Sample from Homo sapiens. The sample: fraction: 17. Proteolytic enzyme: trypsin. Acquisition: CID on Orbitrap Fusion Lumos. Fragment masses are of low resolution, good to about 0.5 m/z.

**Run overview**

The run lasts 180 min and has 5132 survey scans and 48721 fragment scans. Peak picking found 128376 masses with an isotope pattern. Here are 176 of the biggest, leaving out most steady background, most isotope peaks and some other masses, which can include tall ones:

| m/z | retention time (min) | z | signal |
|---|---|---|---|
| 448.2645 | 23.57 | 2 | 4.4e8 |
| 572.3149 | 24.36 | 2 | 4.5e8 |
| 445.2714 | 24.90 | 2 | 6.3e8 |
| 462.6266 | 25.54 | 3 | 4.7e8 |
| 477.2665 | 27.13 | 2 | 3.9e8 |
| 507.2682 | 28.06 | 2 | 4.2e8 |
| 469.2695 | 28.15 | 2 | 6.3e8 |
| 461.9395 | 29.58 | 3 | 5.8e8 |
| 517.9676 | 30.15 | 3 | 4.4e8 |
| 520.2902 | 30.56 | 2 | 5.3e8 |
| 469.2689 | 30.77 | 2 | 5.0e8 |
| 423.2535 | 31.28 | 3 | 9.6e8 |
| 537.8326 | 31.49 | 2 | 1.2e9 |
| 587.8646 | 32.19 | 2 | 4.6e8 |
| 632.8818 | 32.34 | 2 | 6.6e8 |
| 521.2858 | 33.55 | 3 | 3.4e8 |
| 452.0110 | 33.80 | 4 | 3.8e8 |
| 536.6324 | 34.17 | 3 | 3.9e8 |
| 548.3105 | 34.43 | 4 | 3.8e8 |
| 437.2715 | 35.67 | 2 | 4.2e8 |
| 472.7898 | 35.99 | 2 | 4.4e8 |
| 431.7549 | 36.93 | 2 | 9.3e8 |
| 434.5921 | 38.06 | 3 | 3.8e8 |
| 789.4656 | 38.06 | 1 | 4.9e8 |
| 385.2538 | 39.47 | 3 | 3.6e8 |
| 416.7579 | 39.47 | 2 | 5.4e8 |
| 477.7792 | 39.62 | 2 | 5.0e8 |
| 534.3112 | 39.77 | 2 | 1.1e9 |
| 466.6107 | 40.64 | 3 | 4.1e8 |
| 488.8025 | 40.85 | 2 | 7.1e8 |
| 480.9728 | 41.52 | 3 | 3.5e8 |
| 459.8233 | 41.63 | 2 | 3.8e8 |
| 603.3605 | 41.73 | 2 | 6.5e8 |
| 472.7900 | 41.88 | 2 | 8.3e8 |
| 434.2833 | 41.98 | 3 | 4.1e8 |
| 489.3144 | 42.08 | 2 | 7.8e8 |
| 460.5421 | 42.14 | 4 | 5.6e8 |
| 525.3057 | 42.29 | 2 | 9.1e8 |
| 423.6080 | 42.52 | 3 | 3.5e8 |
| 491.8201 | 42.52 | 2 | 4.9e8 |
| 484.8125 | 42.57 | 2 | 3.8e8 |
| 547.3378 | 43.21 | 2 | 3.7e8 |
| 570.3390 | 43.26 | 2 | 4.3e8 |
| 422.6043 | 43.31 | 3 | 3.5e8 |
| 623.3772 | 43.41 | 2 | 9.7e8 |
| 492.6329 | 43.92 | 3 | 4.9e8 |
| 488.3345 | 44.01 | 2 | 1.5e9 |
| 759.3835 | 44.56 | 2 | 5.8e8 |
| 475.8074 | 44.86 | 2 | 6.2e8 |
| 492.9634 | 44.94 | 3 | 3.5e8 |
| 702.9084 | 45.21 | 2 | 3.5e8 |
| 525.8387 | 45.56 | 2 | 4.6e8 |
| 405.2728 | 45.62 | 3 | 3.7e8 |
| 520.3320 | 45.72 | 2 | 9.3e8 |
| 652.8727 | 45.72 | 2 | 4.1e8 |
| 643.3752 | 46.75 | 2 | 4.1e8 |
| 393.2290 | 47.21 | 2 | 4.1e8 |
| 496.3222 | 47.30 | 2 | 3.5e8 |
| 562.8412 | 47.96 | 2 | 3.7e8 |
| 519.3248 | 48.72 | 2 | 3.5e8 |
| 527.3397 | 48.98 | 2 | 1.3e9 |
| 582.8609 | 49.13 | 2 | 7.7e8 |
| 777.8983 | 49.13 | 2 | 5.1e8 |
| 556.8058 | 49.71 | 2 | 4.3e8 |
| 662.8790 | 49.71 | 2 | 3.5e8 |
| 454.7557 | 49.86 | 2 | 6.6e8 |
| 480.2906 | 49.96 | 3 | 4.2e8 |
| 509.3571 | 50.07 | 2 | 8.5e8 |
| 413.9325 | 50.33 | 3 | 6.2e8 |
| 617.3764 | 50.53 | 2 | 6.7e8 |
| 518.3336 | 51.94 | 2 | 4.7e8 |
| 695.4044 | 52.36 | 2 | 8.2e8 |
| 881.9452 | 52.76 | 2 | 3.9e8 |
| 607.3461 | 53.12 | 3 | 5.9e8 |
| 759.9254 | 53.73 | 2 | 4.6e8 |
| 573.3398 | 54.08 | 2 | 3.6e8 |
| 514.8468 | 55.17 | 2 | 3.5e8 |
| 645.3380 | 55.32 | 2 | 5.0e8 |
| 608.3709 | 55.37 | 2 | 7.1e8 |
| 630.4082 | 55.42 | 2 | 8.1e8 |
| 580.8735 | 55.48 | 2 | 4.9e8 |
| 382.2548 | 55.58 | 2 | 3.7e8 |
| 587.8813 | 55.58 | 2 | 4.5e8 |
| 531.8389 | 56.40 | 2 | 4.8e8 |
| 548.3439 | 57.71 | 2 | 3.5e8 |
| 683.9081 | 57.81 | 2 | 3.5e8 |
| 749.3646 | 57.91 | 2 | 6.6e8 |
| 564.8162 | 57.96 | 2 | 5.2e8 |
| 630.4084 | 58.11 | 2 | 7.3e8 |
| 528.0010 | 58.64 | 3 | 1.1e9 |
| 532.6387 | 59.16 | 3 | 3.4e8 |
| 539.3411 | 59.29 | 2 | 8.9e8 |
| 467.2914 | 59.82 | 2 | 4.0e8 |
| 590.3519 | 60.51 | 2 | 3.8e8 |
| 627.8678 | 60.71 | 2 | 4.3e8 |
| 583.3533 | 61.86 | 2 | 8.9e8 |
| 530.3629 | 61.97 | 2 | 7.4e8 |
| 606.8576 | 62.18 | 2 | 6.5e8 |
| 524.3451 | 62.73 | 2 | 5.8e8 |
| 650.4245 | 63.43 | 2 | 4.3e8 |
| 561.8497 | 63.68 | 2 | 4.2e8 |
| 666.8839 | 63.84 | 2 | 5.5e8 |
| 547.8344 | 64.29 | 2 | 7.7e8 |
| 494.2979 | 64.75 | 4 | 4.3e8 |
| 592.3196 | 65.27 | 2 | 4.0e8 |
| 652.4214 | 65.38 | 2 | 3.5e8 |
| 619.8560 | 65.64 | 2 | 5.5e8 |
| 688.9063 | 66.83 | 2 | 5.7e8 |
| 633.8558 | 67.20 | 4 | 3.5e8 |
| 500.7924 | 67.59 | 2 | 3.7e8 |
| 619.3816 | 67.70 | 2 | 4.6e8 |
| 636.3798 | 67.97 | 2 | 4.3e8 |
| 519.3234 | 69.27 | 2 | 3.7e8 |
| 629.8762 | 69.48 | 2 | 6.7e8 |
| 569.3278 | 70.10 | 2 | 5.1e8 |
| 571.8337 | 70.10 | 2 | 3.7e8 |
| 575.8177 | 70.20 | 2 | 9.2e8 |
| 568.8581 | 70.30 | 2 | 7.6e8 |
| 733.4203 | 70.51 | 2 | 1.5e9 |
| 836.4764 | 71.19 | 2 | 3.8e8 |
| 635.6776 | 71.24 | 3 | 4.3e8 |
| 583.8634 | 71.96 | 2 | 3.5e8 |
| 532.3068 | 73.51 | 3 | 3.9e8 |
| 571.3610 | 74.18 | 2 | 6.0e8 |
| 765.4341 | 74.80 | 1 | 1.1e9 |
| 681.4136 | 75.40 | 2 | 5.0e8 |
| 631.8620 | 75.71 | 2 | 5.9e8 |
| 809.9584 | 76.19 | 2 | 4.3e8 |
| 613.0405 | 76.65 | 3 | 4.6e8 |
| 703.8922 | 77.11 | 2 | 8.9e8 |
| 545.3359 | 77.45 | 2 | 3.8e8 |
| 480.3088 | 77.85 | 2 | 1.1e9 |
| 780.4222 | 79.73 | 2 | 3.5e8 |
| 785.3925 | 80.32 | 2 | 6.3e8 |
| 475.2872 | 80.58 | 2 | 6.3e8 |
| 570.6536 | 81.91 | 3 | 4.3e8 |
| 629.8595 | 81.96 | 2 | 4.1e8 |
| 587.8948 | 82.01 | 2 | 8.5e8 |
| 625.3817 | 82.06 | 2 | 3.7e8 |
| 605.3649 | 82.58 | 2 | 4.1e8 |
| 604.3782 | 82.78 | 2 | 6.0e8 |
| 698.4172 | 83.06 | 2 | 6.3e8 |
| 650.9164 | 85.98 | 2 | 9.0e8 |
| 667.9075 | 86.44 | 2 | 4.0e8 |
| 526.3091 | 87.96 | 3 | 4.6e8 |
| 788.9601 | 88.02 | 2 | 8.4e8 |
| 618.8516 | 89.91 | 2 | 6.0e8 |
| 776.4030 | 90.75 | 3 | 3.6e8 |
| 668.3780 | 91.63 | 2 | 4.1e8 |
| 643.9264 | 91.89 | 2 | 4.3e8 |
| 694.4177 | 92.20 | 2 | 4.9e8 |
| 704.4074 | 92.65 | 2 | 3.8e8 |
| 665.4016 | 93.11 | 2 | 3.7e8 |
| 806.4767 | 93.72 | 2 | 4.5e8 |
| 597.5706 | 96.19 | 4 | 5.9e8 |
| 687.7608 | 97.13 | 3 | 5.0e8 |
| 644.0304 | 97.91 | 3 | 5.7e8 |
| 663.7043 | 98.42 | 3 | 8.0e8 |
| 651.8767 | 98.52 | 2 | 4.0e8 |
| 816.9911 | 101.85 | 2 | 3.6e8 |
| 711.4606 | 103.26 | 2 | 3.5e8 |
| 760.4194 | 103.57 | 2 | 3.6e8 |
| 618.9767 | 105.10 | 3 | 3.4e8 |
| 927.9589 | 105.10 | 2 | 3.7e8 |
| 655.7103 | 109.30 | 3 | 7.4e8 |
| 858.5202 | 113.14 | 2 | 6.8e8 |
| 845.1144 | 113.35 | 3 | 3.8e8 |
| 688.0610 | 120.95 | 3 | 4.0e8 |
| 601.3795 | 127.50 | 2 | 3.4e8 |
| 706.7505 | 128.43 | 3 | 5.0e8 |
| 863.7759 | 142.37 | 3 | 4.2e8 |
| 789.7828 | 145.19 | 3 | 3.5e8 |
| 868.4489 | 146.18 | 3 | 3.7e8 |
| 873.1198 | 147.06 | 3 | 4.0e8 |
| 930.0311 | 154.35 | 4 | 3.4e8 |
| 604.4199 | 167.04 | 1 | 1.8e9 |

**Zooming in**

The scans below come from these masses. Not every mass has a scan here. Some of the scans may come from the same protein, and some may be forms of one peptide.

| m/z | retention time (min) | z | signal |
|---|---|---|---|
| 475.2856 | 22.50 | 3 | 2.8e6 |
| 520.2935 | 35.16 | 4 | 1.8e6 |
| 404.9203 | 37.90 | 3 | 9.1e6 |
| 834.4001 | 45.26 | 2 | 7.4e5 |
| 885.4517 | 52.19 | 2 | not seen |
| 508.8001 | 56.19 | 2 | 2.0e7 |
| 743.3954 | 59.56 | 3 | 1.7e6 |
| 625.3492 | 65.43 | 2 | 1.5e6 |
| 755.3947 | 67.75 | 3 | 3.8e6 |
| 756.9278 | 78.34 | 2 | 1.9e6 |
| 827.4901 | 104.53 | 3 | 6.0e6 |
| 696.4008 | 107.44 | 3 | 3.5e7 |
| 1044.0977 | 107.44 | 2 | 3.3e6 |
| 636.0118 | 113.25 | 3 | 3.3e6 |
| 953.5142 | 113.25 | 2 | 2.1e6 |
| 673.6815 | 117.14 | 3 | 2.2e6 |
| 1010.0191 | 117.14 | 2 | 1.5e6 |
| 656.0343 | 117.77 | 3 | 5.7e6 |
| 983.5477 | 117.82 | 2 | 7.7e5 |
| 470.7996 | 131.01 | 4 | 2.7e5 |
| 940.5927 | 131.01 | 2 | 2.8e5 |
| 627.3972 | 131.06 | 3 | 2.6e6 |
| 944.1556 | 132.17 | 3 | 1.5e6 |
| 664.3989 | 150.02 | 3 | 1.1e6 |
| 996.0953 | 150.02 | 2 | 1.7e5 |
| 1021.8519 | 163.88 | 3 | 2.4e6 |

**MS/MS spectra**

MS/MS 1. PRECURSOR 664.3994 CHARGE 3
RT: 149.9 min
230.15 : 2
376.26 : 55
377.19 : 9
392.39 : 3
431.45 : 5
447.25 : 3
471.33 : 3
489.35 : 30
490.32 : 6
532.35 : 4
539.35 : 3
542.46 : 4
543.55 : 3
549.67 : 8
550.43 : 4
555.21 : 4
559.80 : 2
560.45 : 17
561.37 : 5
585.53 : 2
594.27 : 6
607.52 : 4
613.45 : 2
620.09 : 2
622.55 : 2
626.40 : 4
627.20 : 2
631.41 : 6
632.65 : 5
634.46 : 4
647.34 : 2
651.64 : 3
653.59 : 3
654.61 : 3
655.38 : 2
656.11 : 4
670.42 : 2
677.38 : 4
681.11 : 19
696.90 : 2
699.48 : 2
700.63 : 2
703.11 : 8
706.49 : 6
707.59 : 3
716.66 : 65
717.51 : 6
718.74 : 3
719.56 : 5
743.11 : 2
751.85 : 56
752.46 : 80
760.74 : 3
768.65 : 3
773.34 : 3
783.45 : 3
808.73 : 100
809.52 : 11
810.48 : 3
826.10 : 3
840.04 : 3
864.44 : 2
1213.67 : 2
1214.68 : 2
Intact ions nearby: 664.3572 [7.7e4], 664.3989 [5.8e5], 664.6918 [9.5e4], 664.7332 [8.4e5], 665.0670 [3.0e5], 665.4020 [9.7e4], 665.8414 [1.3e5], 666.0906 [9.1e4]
Peptide: [+229.1629]-VLVEITDVDFAALK[+229.1629]
ID confidence: very strong, 99%
Close rivals: -
What each peak is: 808.73 b13^2+ | 716.66 b11^2+ | 751.85 b12^2+ | 376.26 y1 | 489.35 y2 | 681.11 b10^2+ | 560.45 y3 | 377.19 y1 isotope | 631.41 y4 | 490.32 y2 isotope | 561.37 y3 isotope | 607.52 b9^2+ | 783.45 b5 | 471.33 y2-H2O | 1213.67 b9 | 613.45 y4-H2O | 670.42 b4 | 1214.68 b9 isotope

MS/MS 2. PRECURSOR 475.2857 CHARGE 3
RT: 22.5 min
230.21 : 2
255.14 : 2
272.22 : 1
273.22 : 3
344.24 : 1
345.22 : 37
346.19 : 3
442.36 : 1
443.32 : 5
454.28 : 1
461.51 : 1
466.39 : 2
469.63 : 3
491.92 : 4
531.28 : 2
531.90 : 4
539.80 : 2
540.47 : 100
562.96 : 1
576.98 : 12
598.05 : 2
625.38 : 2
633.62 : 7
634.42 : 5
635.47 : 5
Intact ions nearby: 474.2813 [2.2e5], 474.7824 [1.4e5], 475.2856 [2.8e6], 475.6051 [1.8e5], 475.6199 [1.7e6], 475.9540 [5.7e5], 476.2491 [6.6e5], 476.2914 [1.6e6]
Peptide: [+229.1629]-DPPGQAK[+229.1629]PR
ID confidence: very strong, 99%
Close rivals: -
What each peak is: 540.47 y8^2+ | 345.22 b1 | 576.98 b7^2+ | 443.32 y6^2+ | 491.92 y7^2+ | 469.63 precursor-H2O^3+

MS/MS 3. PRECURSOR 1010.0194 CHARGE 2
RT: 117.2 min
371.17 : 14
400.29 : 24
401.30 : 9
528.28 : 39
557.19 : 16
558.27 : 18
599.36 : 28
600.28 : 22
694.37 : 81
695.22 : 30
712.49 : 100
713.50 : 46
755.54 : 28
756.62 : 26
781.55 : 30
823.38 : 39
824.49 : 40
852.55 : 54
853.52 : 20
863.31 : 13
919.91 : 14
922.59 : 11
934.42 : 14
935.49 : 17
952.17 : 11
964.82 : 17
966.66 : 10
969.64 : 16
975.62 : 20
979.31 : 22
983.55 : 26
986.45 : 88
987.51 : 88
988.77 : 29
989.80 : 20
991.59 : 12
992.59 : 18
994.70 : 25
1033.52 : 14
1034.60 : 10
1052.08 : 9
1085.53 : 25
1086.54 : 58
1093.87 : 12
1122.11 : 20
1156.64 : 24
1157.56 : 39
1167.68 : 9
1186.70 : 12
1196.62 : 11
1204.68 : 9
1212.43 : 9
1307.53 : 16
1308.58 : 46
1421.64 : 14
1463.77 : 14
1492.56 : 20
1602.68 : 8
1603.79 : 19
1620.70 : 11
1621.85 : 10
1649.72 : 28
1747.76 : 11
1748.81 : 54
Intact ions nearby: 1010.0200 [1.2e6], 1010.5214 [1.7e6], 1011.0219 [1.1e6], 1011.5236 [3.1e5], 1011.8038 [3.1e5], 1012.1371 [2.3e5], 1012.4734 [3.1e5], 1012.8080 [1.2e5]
Peptide: [+229.1629]-AVQALC[+47.9847]AVYEHWVPR
ID confidence: strong, 90%
Close rivals: -
What each peak is: 712.49 b5 | 986.45 y7 | 694.37 y5 | 713.50 b5 isotope | 1308.58 b10-NH3 | 528.28 b3 | 823.38 y6 | 695.22 y5 isotope | 599.36 b4 | 1085.53 y8 | 400.29 b2 | 1156.64 y9 | 1307.53 y10 | 557.19 y4 | 934.42 b7 | 1033.52 b8 | 371.17 y3 | 863.31 b6 | 1196.62 b9 | 1747.76 b13 | 1034.60 b8 isotope | 1602.68 y13-NH3

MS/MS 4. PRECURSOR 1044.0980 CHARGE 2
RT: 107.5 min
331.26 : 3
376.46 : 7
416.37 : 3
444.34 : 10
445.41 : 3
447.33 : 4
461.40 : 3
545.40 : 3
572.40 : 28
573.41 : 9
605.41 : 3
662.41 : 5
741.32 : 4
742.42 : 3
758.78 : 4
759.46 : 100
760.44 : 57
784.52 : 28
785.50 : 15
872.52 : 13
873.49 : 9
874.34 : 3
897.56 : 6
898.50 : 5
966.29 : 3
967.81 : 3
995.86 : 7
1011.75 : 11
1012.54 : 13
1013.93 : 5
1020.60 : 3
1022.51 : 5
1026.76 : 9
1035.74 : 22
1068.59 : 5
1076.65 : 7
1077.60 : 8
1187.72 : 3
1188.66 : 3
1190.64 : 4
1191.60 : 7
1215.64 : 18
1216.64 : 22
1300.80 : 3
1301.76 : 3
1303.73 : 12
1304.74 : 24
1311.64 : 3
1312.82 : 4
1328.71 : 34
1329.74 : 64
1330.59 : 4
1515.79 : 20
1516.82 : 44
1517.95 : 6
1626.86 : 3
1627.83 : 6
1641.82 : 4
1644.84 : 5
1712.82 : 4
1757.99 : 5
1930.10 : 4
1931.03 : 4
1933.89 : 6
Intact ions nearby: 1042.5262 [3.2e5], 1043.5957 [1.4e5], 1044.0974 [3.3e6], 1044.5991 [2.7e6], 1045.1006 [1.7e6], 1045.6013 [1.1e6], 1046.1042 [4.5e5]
Peptide: [+229.1629]-TIQPDLNGFIPGSAAK[+229.1629]
ID confidence: very strong, 99%
Close rivals: -
What each peak is: 759.46 y6 | 760.44 y6 isotope | 1328.71 b10 | 572.40 b3 | 784.52 b5 | 1515.79 y13 | 1215.64 b9 | 785.50 b5 isotope | 872.52 y7 | 1303.73 y11 | 1011.75 b7 | 444.34 b2 | 573.41 b3 isotope | 873.49 y7 isotope | 1076.65 y9 | 376.46 y1 | 897.56 b6 | 1068.59 b8 | 662.41 y5 | 447.33 y2 | 1190.64 y10 | 445.41 b2 isotope | 1300.80 a10 | 1187.72 a9 | 331.26 b1 | 1311.64 b10-NH3 | 605.41 y4 | 416.37 a2 | 1626.86 y14-NH3

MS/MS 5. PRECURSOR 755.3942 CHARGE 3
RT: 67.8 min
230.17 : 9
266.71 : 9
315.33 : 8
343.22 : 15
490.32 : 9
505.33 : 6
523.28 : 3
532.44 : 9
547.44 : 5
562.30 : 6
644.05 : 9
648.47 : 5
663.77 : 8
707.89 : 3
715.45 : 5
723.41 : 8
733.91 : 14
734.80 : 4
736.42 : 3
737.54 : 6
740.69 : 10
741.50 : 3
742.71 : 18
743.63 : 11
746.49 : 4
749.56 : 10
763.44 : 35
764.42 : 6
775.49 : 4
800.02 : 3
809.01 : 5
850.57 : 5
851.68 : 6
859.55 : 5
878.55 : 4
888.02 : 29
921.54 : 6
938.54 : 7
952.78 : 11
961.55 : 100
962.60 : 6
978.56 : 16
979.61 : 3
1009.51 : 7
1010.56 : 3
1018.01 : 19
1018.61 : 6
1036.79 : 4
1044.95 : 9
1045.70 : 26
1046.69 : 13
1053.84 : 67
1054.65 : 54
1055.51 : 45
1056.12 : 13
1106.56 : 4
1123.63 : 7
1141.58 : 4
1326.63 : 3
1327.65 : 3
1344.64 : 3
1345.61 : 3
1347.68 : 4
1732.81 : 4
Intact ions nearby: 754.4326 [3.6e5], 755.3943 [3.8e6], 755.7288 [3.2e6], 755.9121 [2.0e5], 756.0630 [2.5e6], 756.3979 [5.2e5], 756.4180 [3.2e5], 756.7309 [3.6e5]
Peptide: [+229.1629]-IFGTDSQYNAYNEK[+229.1629]R
ID confidence: very strong, 99%
Close rivals: -
What each peak is: 961.55 y14^2+ | 763.44 b5 | 888.02 y13^2+ | 1045.70 b14^2+ | 742.71 y10-H2O^2+ or y10-NH3^2+ | 978.56 b7 | 343.22 b1 | 952.78 y14-H2O^2+ or y14-NH3^2+ | 749.56 precursor-H2O^3+ | 644.05 y8^2+ | 532.44 y2 | 490.32 b2 | 266.71 y2^2+ | 663.77 b10^2+ | 315.33 a1 | 938.54 y5 | 1009.51 y6 | 921.54 y5-NH3 | 764.42 b5 isotope | 505.33 y6^2+ | 648.47 b4 | 809.01 y11^2+ | 547.44 b3 | 859.55 y12^2+ | 775.49 y4 | 1106.56 y7-NH3 | 1732.81 b13 | 1141.58 b8 | 979.61 b7 isotope | 1326.63 b10 | 736.42 b11-H2O^2+ | 1327.65 b10 isotope | 1010.56 y6 isotope | 800.02 y11-H2O^2+ | 707.89 y9^2+

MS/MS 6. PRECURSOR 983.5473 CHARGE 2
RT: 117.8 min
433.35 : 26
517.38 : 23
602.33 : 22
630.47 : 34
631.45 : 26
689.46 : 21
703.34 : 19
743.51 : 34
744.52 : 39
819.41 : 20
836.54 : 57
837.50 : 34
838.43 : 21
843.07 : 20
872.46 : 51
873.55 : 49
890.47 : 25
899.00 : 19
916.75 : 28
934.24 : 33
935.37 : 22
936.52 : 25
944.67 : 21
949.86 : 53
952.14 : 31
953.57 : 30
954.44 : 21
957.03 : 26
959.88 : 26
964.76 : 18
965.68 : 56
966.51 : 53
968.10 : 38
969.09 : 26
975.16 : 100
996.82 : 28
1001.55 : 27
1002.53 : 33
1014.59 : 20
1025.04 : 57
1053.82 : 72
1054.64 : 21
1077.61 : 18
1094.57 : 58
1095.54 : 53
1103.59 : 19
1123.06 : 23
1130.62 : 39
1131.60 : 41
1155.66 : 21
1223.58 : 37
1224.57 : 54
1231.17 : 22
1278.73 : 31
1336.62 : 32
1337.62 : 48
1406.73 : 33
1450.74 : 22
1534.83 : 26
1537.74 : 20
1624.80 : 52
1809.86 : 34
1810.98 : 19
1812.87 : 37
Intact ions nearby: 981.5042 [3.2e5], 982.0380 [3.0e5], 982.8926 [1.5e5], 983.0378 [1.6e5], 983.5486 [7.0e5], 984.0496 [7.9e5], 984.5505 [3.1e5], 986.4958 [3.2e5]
Peptide: [+229.1629]-ISSLLEEQ[+0.9840]FQQGK[+229.1629]
ID confidence: very strong, 98%
Close rivals: -
What each peak is: 1094.57 y7 | 836.54 y5 | 965.68 y6 | 872.46 b6 | 1130.62 b8 | 1223.58 y8 | 743.51 b5 | 630.47 b4 | 837.50 y5 isotope | 1336.62 y9 | 1001.55 b7 | 433.35 y2 | 517.38 b3 | 602.33 a4 | 689.46 y4 | 819.41 y5-NH3 | 1077.61 y7-NH3

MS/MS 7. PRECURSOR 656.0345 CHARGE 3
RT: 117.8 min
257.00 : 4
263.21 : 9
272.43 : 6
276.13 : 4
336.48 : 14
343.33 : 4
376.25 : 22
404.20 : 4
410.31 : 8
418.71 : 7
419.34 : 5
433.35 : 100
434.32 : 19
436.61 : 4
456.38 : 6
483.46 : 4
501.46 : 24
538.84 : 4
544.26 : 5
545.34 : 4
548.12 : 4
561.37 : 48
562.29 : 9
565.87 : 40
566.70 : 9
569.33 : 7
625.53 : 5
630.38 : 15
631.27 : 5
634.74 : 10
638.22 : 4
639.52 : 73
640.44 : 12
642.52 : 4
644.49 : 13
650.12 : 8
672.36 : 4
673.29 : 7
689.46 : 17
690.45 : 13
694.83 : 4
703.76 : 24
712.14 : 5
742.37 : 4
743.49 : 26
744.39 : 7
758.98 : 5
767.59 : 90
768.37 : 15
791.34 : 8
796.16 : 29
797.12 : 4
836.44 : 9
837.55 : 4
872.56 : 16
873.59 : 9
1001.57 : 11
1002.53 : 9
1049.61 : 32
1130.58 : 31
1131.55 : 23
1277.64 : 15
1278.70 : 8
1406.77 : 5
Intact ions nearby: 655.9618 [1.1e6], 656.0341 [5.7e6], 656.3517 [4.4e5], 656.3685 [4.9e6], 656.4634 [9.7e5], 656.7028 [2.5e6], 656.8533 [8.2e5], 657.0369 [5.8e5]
Same neutral mass as scan 6, in a different charge state and at about the same time. Shared peaks include that scan's b4, b5, b6, b7, b8, y2, y4 and y5.
Peptide: [+229.1629]-ISSLLEEQ[+0.9840]FQQGK[+229.1629]
ID confidence: very strong, 98%
Close rivals: -
What each peak is: 433.35 y2 | 767.59 b11^2+ | 639.52 b9^2+ | 561.37 y3 | 565.87 b8^2+ | 1130.58 b8 | 796.16 b12^2+ | 743.49 b5 | 501.46 b7^2+ | 703.76 b10^2+ | 1131.55 b8 isotope | 376.25 y1 | 434.32 y2 isotope | 689.46 y4 | 872.56 b6 | 630.38 b4 | 1277.64 b9 | 1001.57 b7 | 562.29 y3 isotope | 873.59 b6 isotope | 836.44 y5 | 1002.53 b7 isotope | 1278.70 b9 isotope | 650.12 precursor-H2O^3+ | 744.39 b5 isotope | 418.71 y5^2+ | 544.26 y3-NH3 | 631.27 b4 isotope | 837.55 y5 isotope | 343.33 b1 | 672.36 y4-NH3 | 483.46 y6^2+ | 538.84 y7-H2O^2+

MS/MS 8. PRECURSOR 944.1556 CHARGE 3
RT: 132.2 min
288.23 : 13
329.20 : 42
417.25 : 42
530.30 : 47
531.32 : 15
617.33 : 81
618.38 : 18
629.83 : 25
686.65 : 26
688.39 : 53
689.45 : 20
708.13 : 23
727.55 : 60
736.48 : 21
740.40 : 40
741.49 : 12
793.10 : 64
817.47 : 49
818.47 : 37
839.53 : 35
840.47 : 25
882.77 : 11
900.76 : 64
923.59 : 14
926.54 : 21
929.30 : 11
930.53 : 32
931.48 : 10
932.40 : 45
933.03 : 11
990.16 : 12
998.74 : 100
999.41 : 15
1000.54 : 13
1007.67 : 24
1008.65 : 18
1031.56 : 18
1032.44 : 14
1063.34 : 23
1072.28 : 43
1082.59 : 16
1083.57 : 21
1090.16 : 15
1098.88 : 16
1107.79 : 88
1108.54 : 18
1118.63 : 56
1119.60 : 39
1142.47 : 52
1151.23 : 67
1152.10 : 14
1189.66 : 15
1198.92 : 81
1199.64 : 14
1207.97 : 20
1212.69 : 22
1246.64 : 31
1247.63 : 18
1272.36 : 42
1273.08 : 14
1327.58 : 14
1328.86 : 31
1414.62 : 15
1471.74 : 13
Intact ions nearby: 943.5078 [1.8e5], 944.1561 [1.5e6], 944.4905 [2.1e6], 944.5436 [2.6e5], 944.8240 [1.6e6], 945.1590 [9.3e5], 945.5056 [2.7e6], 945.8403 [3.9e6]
Peptide: [+229.1629]-VPQSVVDEEDSGLQSTLEASLELR
ID confidence: very strong, 99%
Close rivals: -
What each peak is: 998.74 b17-H2O^2+ | 1107.79 b19^2+ | 617.33 y5 | 1151.23 b20^2+ | 793.10 b13^2+ | 900.76 b15^2+ | 727.55 b12-H2O^2+ | 1118.63 y10 | 688.39 y6 | 817.47 y7 | 530.30 y4 | 1072.28 b18^2+ | 329.20 b1 | 417.25 y3 | 1272.36 b22^2+ | 740.40 b5 | 1119.60 y10 isotope | 839.53 b6 | 930.53 y8 | 1246.64 y11 | 1328.86 b23^2+ | 1007.67 b17^2+ | 1212.69 b9 | 736.48 b12^2+ | 926.54 a7 | 1083.57 b8 | 689.45 y6 isotope | 1207.97 b21^2+ | 1247.63 y11 isotope | 1031.56 y9 | 618.38 y5 isotope | 531.32 y4 isotope | 1414.62 b11 | 1327.58 b10 | 1032.44 y9 isotope | 1471.74 b12 | 288.23 y2 | 741.49 b5 isotope | 931.48 y8 isotope

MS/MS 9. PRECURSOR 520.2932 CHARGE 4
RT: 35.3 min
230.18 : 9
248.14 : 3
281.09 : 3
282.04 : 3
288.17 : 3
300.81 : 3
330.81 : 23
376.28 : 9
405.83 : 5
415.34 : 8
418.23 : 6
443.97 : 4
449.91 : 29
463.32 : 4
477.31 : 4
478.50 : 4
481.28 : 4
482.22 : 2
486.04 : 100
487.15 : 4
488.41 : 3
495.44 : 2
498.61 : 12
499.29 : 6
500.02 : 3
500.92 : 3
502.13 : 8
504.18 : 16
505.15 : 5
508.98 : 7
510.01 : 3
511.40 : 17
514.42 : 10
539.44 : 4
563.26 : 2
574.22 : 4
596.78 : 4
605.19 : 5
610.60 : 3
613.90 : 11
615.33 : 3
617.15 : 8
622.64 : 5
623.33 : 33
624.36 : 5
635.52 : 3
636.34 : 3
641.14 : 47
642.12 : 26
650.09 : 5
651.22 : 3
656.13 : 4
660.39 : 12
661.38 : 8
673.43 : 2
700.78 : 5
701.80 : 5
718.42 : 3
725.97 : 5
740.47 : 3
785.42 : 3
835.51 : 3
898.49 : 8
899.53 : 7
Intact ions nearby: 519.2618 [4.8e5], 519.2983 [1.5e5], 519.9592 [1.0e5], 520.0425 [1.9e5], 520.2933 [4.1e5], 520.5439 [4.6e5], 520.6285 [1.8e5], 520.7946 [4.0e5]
Peptide: [+229.1629]-RIEEEK[+229.1629]PDC[+57.0215]SK[+229.1629]
ID confidence: very strong, 99%
Close rivals: -
What each peak is: 486.04 b8^3+ | 623.33 y3 | 376.28 y1 | 418.23 y5^2+ | 499.29 b2 | 624.36 y3 isotope | 463.32 y2 | 835.51 y5

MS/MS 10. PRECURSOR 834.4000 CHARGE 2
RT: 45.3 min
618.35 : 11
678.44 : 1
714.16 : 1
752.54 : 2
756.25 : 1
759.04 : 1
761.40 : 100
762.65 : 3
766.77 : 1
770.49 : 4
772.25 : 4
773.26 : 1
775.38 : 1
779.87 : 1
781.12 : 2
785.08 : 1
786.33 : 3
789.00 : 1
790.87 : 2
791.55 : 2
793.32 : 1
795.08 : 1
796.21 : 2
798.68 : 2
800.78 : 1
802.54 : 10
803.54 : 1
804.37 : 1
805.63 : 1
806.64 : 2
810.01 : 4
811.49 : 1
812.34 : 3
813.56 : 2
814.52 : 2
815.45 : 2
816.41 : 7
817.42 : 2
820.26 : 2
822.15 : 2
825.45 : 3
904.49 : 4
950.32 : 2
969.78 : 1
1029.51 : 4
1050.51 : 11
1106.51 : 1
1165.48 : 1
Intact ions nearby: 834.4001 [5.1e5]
Peptide: none found

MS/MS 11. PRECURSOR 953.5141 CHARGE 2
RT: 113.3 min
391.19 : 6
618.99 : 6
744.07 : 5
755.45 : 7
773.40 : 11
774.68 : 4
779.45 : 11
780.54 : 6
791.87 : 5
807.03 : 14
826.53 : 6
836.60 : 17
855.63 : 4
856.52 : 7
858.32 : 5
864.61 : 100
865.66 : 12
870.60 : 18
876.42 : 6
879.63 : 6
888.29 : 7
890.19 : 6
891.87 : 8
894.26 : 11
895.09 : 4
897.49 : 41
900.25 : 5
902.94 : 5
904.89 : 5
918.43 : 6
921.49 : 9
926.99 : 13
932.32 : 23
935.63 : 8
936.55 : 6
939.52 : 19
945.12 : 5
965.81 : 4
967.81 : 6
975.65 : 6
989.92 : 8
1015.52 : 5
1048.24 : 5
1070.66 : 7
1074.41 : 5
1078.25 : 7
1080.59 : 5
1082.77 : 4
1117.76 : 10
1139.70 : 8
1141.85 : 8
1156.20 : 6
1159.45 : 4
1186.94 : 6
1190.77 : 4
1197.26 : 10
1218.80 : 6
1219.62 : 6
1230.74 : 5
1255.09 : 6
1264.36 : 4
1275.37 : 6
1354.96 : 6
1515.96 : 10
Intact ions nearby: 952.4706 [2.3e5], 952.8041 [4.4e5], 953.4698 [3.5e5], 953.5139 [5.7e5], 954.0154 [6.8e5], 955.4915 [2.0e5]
Peptide: [+229.1629]-GLQNLAYQLGLDESR
ID confidence: strong, 90%
Close rivals: -
What each peak is: 1515.96 b12 | 1117.76 b8 | 755.45 b5 | 826.53 b6 | 391.19 y3 | 1080.59 y9 | 1230.74 b9

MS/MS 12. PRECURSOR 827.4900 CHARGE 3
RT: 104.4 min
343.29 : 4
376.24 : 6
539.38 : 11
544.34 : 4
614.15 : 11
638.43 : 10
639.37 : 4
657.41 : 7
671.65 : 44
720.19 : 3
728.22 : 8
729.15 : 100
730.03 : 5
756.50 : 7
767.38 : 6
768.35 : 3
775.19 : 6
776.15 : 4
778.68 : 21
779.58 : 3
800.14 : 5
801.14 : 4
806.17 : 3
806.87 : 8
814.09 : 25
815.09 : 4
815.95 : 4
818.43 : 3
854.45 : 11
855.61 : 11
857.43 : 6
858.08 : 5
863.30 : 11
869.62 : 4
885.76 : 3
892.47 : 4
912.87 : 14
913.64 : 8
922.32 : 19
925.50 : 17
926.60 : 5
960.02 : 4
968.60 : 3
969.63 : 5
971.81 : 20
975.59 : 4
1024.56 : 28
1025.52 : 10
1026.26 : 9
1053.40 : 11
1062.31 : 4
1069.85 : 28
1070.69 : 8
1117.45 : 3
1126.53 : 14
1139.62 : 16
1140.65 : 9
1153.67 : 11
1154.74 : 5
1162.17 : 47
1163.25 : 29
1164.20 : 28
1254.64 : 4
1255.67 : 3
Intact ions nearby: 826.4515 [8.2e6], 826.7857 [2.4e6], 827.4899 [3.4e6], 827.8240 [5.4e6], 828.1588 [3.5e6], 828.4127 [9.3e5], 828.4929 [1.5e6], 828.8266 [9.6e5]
Peptide: [+229.1629]-ISNIVIK[+229.1629]DDVASEVYK[+229.1629]
ID confidence: very strong, 99%
Close rivals: -
What each peak is: 729.15 b9^2+ | 671.65 b8^2+ | 1024.56 y7 | 1069.85 y15^2+ | 814.09 b11^2+ | 778.68 b10^2+ | 971.81 b14^2+ | 922.32 b13^2+ | 925.50 y6 | 1139.62 y8 | 1053.40 b15^2+ | 854.45 y5 | 539.38 y2 | 614.15 b7^2+ | 863.30 y11^2+ | 638.43 y3 | 1025.52 y7 isotope | 1140.65 y8 isotope | 1026.26 y14^2+ | 657.41 b4 | 756.50 b5 | 857.43 b12^2+ | 376.24 y1 | 767.38 y4 | 926.60 y6 isotope | 869.62 b6 | 544.34 b3 | 343.29 b1 | 1254.64 y9 | 1255.67 y9 isotope | 768.35 y4 isotope

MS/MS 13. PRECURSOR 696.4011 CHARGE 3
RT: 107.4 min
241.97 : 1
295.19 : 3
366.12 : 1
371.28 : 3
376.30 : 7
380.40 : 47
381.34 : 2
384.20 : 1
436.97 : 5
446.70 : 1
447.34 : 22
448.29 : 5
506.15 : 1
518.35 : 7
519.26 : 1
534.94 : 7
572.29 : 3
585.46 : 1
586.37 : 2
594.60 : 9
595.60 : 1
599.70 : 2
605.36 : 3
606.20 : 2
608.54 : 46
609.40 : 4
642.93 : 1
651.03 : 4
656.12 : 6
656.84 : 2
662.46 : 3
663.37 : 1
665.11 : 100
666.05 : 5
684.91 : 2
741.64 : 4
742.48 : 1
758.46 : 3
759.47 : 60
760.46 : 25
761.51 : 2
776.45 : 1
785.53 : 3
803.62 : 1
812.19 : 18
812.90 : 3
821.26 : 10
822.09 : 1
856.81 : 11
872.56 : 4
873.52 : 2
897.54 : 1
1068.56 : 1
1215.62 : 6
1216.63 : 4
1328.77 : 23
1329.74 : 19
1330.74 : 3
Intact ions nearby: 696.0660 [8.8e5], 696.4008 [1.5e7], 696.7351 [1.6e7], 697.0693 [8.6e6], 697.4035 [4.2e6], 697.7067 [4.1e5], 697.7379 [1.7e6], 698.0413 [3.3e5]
The same neutral mass as scan 4, at another charge and at about the same time. The peaks in common include scan 4's b9, b10, y1, y2, y4, y5, y6 and y7.
Peptide: [+229.1629]-TIQPDLNGFIPGSAAK[+229.1629]
ID confidence: very strong, 99%
Close rivals: -
What each peak is: 665.11 b10^2+ | 759.47 y6 | 380.40 y6^2+ | 608.54 b9^2+ | 760.46 y6 isotope | 1328.77 b10 | 447.34 y2 | 1329.74 b10 isotope | 812.19 b14-H2O^2+ | 856.81 b15^2+ | 821.26 b14^2+ | 376.30 y1 | 518.35 y3 | 534.94 b8^2+ | 1215.62 b9 | 656.12 b10-H2O^2+ | 436.97 y7^2+ | 448.29 y2 isotope | 1216.63 b9 isotope | 872.56 y7 | 605.36 y4 | 662.46 y5 | 785.53 b13^2+ | 572.29 b3 | 758.46 y13^2+ | 873.52 y7 isotope | 606.20 y4 isotope | 1068.56 b8 | 663.37 y5 isotope | 897.54 b6 | 519.26 y3 isotope

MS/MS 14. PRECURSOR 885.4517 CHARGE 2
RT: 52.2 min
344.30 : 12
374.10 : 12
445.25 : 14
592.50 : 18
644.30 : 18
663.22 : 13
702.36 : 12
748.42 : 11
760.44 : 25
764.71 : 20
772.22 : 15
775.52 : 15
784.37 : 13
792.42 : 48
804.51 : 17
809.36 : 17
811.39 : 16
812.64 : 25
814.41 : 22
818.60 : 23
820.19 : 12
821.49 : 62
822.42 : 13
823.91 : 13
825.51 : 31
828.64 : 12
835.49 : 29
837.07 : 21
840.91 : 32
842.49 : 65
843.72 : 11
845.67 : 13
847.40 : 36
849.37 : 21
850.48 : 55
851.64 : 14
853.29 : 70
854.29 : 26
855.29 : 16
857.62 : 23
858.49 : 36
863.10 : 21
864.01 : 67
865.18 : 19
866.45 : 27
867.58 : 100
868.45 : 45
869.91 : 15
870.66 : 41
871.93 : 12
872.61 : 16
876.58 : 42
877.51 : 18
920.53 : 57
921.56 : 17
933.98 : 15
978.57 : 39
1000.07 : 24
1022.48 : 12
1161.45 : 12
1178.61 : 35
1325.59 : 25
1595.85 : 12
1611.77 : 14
Peptide: [+229.1629]-NTFAEQPSTVGYAR
ID confidence: very strong, 99%
Close rivals: -
What each peak is: 920.53 b6 | 850.48 y8 | 792.42 b5 | 876.58 precursor-H2O^2+ | 978.57 y9 | 1178.61 y11 | 1325.59 y12 | 592.50 b3 | 921.56 b6 isotope | 775.52 b5-NH3 | 851.64 y8 isotope | 445.25 b2 | 344.30 b1 | 1595.85 b13

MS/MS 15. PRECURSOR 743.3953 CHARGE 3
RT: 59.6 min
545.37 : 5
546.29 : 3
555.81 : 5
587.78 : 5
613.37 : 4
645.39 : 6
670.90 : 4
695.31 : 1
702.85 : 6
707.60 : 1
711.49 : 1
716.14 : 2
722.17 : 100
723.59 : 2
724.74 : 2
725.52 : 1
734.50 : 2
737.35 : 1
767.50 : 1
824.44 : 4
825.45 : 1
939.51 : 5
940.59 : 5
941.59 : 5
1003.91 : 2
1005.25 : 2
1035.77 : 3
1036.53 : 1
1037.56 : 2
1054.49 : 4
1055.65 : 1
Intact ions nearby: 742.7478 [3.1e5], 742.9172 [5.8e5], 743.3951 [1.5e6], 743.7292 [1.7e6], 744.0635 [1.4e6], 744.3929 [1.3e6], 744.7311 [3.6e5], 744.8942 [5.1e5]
Peptide: [+229.1629]-EVM[+15.9949]K[+229.1629]PDDDETFAK[+229.1629]
ID confidence: strong, 90%
Close rivals: -
What each peak is: 702.85 b8^2+ | 645.39 b7^2+ | 587.78 b6^2+ | 939.51 y6 | 1054.49 y7 | 824.44 y5 | 1055.65 y7 isotope | 825.45 y5 isotope

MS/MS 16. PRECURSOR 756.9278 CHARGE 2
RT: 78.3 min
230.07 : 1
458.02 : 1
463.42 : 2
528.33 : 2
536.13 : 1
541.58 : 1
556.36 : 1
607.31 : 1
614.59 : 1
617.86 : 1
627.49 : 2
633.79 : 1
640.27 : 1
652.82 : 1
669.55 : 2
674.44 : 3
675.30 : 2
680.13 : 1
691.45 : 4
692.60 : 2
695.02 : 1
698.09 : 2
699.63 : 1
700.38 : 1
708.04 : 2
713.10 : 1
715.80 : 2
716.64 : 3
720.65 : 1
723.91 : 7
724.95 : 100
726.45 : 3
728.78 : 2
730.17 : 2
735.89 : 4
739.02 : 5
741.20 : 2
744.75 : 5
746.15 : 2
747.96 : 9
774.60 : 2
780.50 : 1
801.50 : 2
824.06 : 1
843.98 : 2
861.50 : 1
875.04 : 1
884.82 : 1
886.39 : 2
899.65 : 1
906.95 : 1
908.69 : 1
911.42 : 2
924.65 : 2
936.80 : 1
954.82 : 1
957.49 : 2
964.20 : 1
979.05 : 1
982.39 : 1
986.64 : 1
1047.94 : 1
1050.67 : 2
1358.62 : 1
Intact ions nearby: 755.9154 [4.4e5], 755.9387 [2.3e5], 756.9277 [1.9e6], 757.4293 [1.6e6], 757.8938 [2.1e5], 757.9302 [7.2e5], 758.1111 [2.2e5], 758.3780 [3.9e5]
Peptide: [+229.1629]-LNVAFM[+15.9949]ESK[+229.1629]
ID confidence: strong, 90%
Close rivals: -
What each peak is: 747.96 precursor-H2O^2+

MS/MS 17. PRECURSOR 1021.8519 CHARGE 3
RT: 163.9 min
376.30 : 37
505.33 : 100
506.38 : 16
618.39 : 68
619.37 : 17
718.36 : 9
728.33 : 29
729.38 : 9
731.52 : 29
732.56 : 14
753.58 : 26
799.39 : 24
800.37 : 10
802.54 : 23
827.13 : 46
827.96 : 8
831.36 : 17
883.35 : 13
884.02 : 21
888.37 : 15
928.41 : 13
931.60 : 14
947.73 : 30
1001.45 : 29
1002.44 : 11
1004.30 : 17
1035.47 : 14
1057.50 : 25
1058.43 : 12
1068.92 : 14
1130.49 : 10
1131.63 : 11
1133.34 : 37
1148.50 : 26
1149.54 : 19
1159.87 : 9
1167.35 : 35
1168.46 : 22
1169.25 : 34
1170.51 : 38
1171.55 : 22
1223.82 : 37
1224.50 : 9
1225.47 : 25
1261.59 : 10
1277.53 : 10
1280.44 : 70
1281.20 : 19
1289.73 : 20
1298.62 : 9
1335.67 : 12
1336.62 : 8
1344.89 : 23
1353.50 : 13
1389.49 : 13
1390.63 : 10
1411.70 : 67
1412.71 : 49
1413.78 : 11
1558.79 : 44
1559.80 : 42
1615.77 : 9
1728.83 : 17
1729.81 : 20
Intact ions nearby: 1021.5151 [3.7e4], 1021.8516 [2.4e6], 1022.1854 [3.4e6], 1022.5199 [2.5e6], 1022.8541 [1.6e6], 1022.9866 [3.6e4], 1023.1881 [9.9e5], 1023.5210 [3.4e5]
Peptide: [+42.0106]-SASAQQLAEELQIFGLDC[+57.0215]EEALIEK[+229.1629]
ID confidence: very strong, 99%
Close rivals: -
What each peak is: 505.33 y2 | 1280.44 b23^2+ | 618.39 y3 | 1411.70 b13 | 1412.71 b13 isotope | 827.13 y12^2+ | 1558.79 b14 | 1559.80 b14 isotope | 1170.51 b11 | 376.30 y1 | 1133.34 y17^2+ | 1223.82 b22^2+ | 1167.35 b21^2+ | 947.73 y14^2+ | 731.52 y4 | 728.33 b7 | 753.58 y11^2+ | 1057.50 b10 | 1225.47 y19^2+ | 799.39 b8 | 802.54 y5 | 1344.89 b24^2+ or y21-NH3^2+ | 1171.55 b11 isotope | 1729.81 b16 isotope | 619.37 y3 isotope | 1004.30 y15^2+ | 1728.83 b16 | 506.38 y2 isotope | 1068.92 y16^2+ | 931.60 y6 | 732.56 y4 isotope | 928.41 b9 | 1353.50 y21^2+ | 883.35 y13^2+ | 1335.67 y9 | 1058.43 b10 isotope | 1131.63 b20^2+ | 800.37 b8 isotope | 1298.62 b12 | 729.38 b7 isotope | 1615.77 b15 | 1336.62 y9 isotope

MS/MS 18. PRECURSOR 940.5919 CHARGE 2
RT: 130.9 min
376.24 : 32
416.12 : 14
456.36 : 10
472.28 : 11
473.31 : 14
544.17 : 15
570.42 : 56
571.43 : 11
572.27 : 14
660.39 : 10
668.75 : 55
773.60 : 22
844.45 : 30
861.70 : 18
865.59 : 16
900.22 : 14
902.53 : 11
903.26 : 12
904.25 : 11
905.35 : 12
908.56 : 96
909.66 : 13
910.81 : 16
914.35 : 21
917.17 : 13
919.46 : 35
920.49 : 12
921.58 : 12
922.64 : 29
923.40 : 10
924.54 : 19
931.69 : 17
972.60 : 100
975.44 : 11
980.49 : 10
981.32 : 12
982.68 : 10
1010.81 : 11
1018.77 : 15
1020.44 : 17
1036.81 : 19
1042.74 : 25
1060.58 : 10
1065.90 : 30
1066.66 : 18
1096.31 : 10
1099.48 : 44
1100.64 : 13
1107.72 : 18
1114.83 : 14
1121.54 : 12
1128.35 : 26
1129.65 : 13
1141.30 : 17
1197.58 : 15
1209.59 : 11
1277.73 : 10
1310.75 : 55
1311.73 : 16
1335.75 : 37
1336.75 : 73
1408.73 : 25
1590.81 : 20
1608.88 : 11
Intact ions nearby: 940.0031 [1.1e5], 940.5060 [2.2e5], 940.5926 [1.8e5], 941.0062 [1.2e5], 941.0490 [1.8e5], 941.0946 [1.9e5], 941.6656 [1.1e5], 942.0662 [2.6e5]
Peptide: [+229.1629]-LLFGIAQPQLPPK[+229.1629]
ID confidence: very strong, 99%
Close rivals: -
What each peak is: 972.60 b7 | 908.56 y6 | 570.42 y3 | 1310.75 b10 | 376.24 y1 | 844.45 b6 | 773.60 b5 | 1107.72 y8 | 931.69 precursor-H2O^2+ | 1311.73 b10 isotope | 1197.58 b9 | 473.31 y2 | 909.66 y6 isotope | 571.43 y3 isotope | 456.36 b2 | 660.39 b4 | 1277.73 y10

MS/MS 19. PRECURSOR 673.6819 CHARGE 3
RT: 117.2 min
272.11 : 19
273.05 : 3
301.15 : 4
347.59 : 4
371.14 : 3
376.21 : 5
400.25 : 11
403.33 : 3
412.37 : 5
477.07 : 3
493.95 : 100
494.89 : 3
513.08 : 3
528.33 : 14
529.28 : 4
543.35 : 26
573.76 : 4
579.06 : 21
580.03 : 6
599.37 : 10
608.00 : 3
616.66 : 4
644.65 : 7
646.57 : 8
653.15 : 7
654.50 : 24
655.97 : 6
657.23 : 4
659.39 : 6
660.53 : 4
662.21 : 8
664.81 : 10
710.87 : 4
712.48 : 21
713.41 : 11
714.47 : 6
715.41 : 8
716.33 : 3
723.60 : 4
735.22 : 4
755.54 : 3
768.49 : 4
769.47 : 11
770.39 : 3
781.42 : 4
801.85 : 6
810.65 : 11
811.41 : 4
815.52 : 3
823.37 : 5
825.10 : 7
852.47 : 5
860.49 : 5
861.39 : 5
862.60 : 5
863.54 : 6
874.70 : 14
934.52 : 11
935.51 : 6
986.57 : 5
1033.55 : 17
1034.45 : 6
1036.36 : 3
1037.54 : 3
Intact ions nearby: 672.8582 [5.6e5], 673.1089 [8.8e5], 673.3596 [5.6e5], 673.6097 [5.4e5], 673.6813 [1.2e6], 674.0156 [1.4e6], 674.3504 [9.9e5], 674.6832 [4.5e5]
The same neutral mass as scan 3, in a different charge state and at about the same time. Shared peaks include that scan's b3, b4, b5, b6, b7, b8, y6 and y7.
Peptide: [+229.1629]-AVQALC[+47.9847]AVYEHWVPR
ID confidence: strong, 90%
Close rivals: -
What each peak is: 493.95 y7^2+ | 543.35 y8^2+ | 654.50 y10^2+ or b10-H2O^2+ | 579.06 y9^2+ | 712.48 b5 | 272.11 y2 | 1033.55 b8 | 874.70 b13^2+ | 528.33 b3 | 934.52 b7 | 400.25 b2 | 713.41 b5 isotope | 810.65 y13^2+ | 599.37 b4 | 1034.45 b8 isotope | 935.51 b7 isotope | 863.54 b6 | 986.57 y7 | 823.37 y6 | 710.87 y11^2+ | 529.28 b3 isotope | 301.15 b1

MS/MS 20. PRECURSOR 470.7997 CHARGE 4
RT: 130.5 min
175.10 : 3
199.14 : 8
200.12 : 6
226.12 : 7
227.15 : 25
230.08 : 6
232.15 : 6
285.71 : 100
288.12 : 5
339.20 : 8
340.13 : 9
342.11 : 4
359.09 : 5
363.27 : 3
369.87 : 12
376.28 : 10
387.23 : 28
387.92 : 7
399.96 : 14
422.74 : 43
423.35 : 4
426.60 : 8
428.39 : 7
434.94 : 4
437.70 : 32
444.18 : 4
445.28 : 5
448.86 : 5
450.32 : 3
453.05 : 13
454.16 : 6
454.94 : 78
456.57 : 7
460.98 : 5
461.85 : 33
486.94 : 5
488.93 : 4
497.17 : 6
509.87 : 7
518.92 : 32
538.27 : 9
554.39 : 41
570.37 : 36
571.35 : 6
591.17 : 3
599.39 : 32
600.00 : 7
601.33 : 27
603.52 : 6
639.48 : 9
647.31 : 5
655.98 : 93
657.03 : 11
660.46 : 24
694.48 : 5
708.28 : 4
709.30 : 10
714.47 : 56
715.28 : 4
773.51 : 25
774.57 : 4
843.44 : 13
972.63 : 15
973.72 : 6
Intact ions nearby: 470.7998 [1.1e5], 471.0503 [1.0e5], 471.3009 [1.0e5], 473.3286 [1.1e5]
Same neutral mass as scan 18, at another charge and at about the same time. Recurring here: that scan's b4, b5, b7, y1 and y3.
Peptide: [+229.1629]-LLFGIAQPQLPPK[+229.1629]
ID confidence: very strong, 99%
Close rivals: -
What each peak is: 285.71 y3^2+ | 655.98 b10^2+ | 454.94 y6^2+ | 422.74 b6^2+ | 554.39 y8^2+ | 570.37 y3 | 518.92 y7^2+ | 599.39 b9^2+ | 387.23 b5^2+ | 773.51 b5 | 660.46 b4 | 972.63 b7 | 376.28 y1 | 639.48 y10^2+ | 428.39 a2 | 603.52 b3 | 571.35 y3 isotope | 973.72 b7 isotope | 486.94 b7^2+ | 774.57 b5 isotope

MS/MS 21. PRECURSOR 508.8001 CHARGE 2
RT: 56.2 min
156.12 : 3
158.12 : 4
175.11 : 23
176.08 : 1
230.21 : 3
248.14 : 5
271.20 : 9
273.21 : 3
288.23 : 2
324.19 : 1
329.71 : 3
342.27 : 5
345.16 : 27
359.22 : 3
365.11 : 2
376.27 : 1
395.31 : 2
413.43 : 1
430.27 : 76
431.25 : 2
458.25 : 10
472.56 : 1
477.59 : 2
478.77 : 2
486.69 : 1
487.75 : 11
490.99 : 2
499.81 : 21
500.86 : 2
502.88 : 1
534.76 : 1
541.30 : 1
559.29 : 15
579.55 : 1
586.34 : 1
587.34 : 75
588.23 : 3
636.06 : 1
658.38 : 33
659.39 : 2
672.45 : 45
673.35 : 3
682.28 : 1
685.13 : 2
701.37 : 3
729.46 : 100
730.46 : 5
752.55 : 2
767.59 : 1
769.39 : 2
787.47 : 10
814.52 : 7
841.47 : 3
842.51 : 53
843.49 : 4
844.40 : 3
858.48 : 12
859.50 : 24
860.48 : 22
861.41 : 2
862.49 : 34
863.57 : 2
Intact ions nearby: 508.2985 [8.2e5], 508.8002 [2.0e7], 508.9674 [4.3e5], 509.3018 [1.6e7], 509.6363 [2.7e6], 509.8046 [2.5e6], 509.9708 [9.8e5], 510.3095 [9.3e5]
Peptide: [+229.1629]-DLEAALR
ID confidence: very strong, 99%
Close rivals: -
What each peak is: 729.46 b5 | 430.27 y4 | 587.34 b3 | 842.51 b6 | 672.45 y6 | 658.38 b4 | 345.16 b1 | 175.11 y1 | 499.81 precursor-H2O^2+ | 559.29 y5 or a3 | 458.25 b2 | 271.20 y2-NH3 or y5-H2O^2+ | 814.52 a6 | 730.46 b5 isotope | 342.27 y3-NH3 | 158.12 y1-NH3 | 843.49 b6 isotope | 588.23 b3 isotope | 359.22 y3 | 673.35 y6 isotope | 701.37 a5 | 431.25 y4 isotope | 288.23 y2 | 659.39 b4 isotope

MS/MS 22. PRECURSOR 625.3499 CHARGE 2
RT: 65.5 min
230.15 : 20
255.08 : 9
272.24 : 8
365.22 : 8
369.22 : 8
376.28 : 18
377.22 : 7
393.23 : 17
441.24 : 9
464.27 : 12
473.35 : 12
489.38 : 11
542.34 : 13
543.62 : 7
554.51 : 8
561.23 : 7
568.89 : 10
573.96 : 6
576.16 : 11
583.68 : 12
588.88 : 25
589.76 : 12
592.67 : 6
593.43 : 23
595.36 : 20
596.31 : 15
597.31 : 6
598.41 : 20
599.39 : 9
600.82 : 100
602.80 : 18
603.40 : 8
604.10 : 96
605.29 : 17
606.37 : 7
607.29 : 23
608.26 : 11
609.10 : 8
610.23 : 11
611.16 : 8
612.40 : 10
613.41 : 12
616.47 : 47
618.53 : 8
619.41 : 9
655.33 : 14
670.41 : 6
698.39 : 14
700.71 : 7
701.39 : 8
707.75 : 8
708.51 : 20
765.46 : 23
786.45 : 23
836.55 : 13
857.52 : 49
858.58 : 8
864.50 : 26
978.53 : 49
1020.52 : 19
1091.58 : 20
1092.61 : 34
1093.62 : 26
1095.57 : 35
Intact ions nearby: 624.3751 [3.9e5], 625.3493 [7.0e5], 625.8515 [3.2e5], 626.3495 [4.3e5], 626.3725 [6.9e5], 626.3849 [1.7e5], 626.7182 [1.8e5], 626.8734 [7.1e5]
Peptide: [+229.1629]-YAMLGVNPR
ID confidence: very strong, 99%
Close rivals: -
What each peak is: 978.53 b7 | 857.52 y8 | 616.47 precursor-H2O^2+ | 864.50 b6 | 765.46 b5 | 786.45 y7 | 708.51 b4 | 595.36 b3 | 393.23 b1 | 655.33 y6 | 836.55 a6 | 542.34 y5 | 464.27 b2 | 272.24 y2 | 365.22 a1 | 369.22 y3-NH3 | 858.58 y8 isotope

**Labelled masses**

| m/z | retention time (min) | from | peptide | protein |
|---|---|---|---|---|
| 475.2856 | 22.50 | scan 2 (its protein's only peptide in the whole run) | [+229.1629]-DPPGQAK[+229.1629]PR | RPS19BP1 (rests on one peptide) |
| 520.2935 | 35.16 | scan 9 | [+229.1629]-RIEEEK[+229.1629]PDC[+57.0215]SK[+229.1629] | CRIM1 |
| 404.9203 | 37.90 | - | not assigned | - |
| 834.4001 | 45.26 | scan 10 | not assigned | - |
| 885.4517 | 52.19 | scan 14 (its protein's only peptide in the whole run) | [+229.1629]-NTFAEQPSTVGYAR | SLC25A21 (rests on one peptide) |
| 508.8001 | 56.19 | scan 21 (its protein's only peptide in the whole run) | [+229.1629]-DLEAALR | P3H2 (rests on one peptide) |
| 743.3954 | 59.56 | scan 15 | [+229.1629]-EVM[+15.9949]K[+229.1629]PDDDETFAK[+229.1629] | SVIL |
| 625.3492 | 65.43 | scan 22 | [+229.1629]-YAMLGVNPR | PIGS |
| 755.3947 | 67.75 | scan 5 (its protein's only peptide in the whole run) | [+229.1629]-IFGTDSQYNAYNEK[+229.1629]R | MSMO1 (rests on one peptide) |
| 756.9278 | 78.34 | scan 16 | [+229.1629]-LNVAFM[+15.9949]ESK[+229.1629] | SVIL |
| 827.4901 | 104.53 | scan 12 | [+229.1629]-ISNIVIK[+229.1629]DDVASEVYK[+229.1629] | PIGS |
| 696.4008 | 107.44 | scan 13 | [+229.1629]-TIQPDLNGFIPGSAAK[+229.1629] | REPS1 |
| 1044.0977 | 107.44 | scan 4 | [+229.1629]-TIQPDLNGFIPGSAAK[+229.1629] | REPS1 |
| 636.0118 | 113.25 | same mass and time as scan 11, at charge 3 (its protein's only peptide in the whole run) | [+229.1629]-GLQNLAYQLGLDESR | LIN52 (rests on one peptide) |
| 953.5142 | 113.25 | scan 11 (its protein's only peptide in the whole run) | [+229.1629]-GLQNLAYQLGLDESR | LIN52 (rests on one peptide) |
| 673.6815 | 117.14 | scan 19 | [+229.1629]-AVQALC[+47.9847]AVYEHWVPR | UGDH |
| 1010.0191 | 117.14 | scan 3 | [+229.1629]-AVQALC[+47.9847]AVYEHWVPR | UGDH |
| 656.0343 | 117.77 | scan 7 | [+229.1629]-ISSLLEEQ[+0.9840]FQQGK[+229.1629] | RPS8 |
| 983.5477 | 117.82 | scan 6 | [+229.1629]-ISSLLEEQ[+0.9840]FQQGK[+229.1629] | RPS8 |
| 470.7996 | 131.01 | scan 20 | [+229.1629]-LLFGIAQPQLPPK[+229.1629] | PIGS |
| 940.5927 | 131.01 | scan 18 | [+229.1629]-LLFGIAQPQLPPK[+229.1629] | PIGS |
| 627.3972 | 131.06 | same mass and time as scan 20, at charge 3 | [+229.1629]-LLFGIAQPQLPPK[+229.1629] | PIGS |
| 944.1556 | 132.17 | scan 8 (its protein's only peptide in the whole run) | [+229.1629]-VPQSVVDEEDSGLQSTLEASLELR | DDX54 (rests on one peptide) |
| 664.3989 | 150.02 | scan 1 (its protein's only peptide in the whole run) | [+229.1629]-VLVEITDVDFAALK[+229.1629] | SHCBP1 (rests on one peptide) |
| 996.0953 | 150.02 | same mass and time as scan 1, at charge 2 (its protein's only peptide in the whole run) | [+229.1629]-VLVEITDVDFAALK[+229.1629] | SHCBP1 (rests on one peptide) |
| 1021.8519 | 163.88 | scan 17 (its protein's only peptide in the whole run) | [+42.0106]-SASAQQLAEELQIFGLDC[+57.0215]EEALIEK[+229.1629] | POLA2 (rests on one peptide) |

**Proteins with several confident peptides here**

- Scans 12, 18, 20 and 22: 3 peptides of GPI-anchor transamidase component PIGS (PIGS, Q96S52). These scans cover residues 277-285, 395-407 and 452-467 of its 555 residues.
- Scans 15 and 16: 2 peptides of Supervillin (SVIL, O95425). These scans cover residues 1298-1310 and 1383-1391 of its 2214 residues.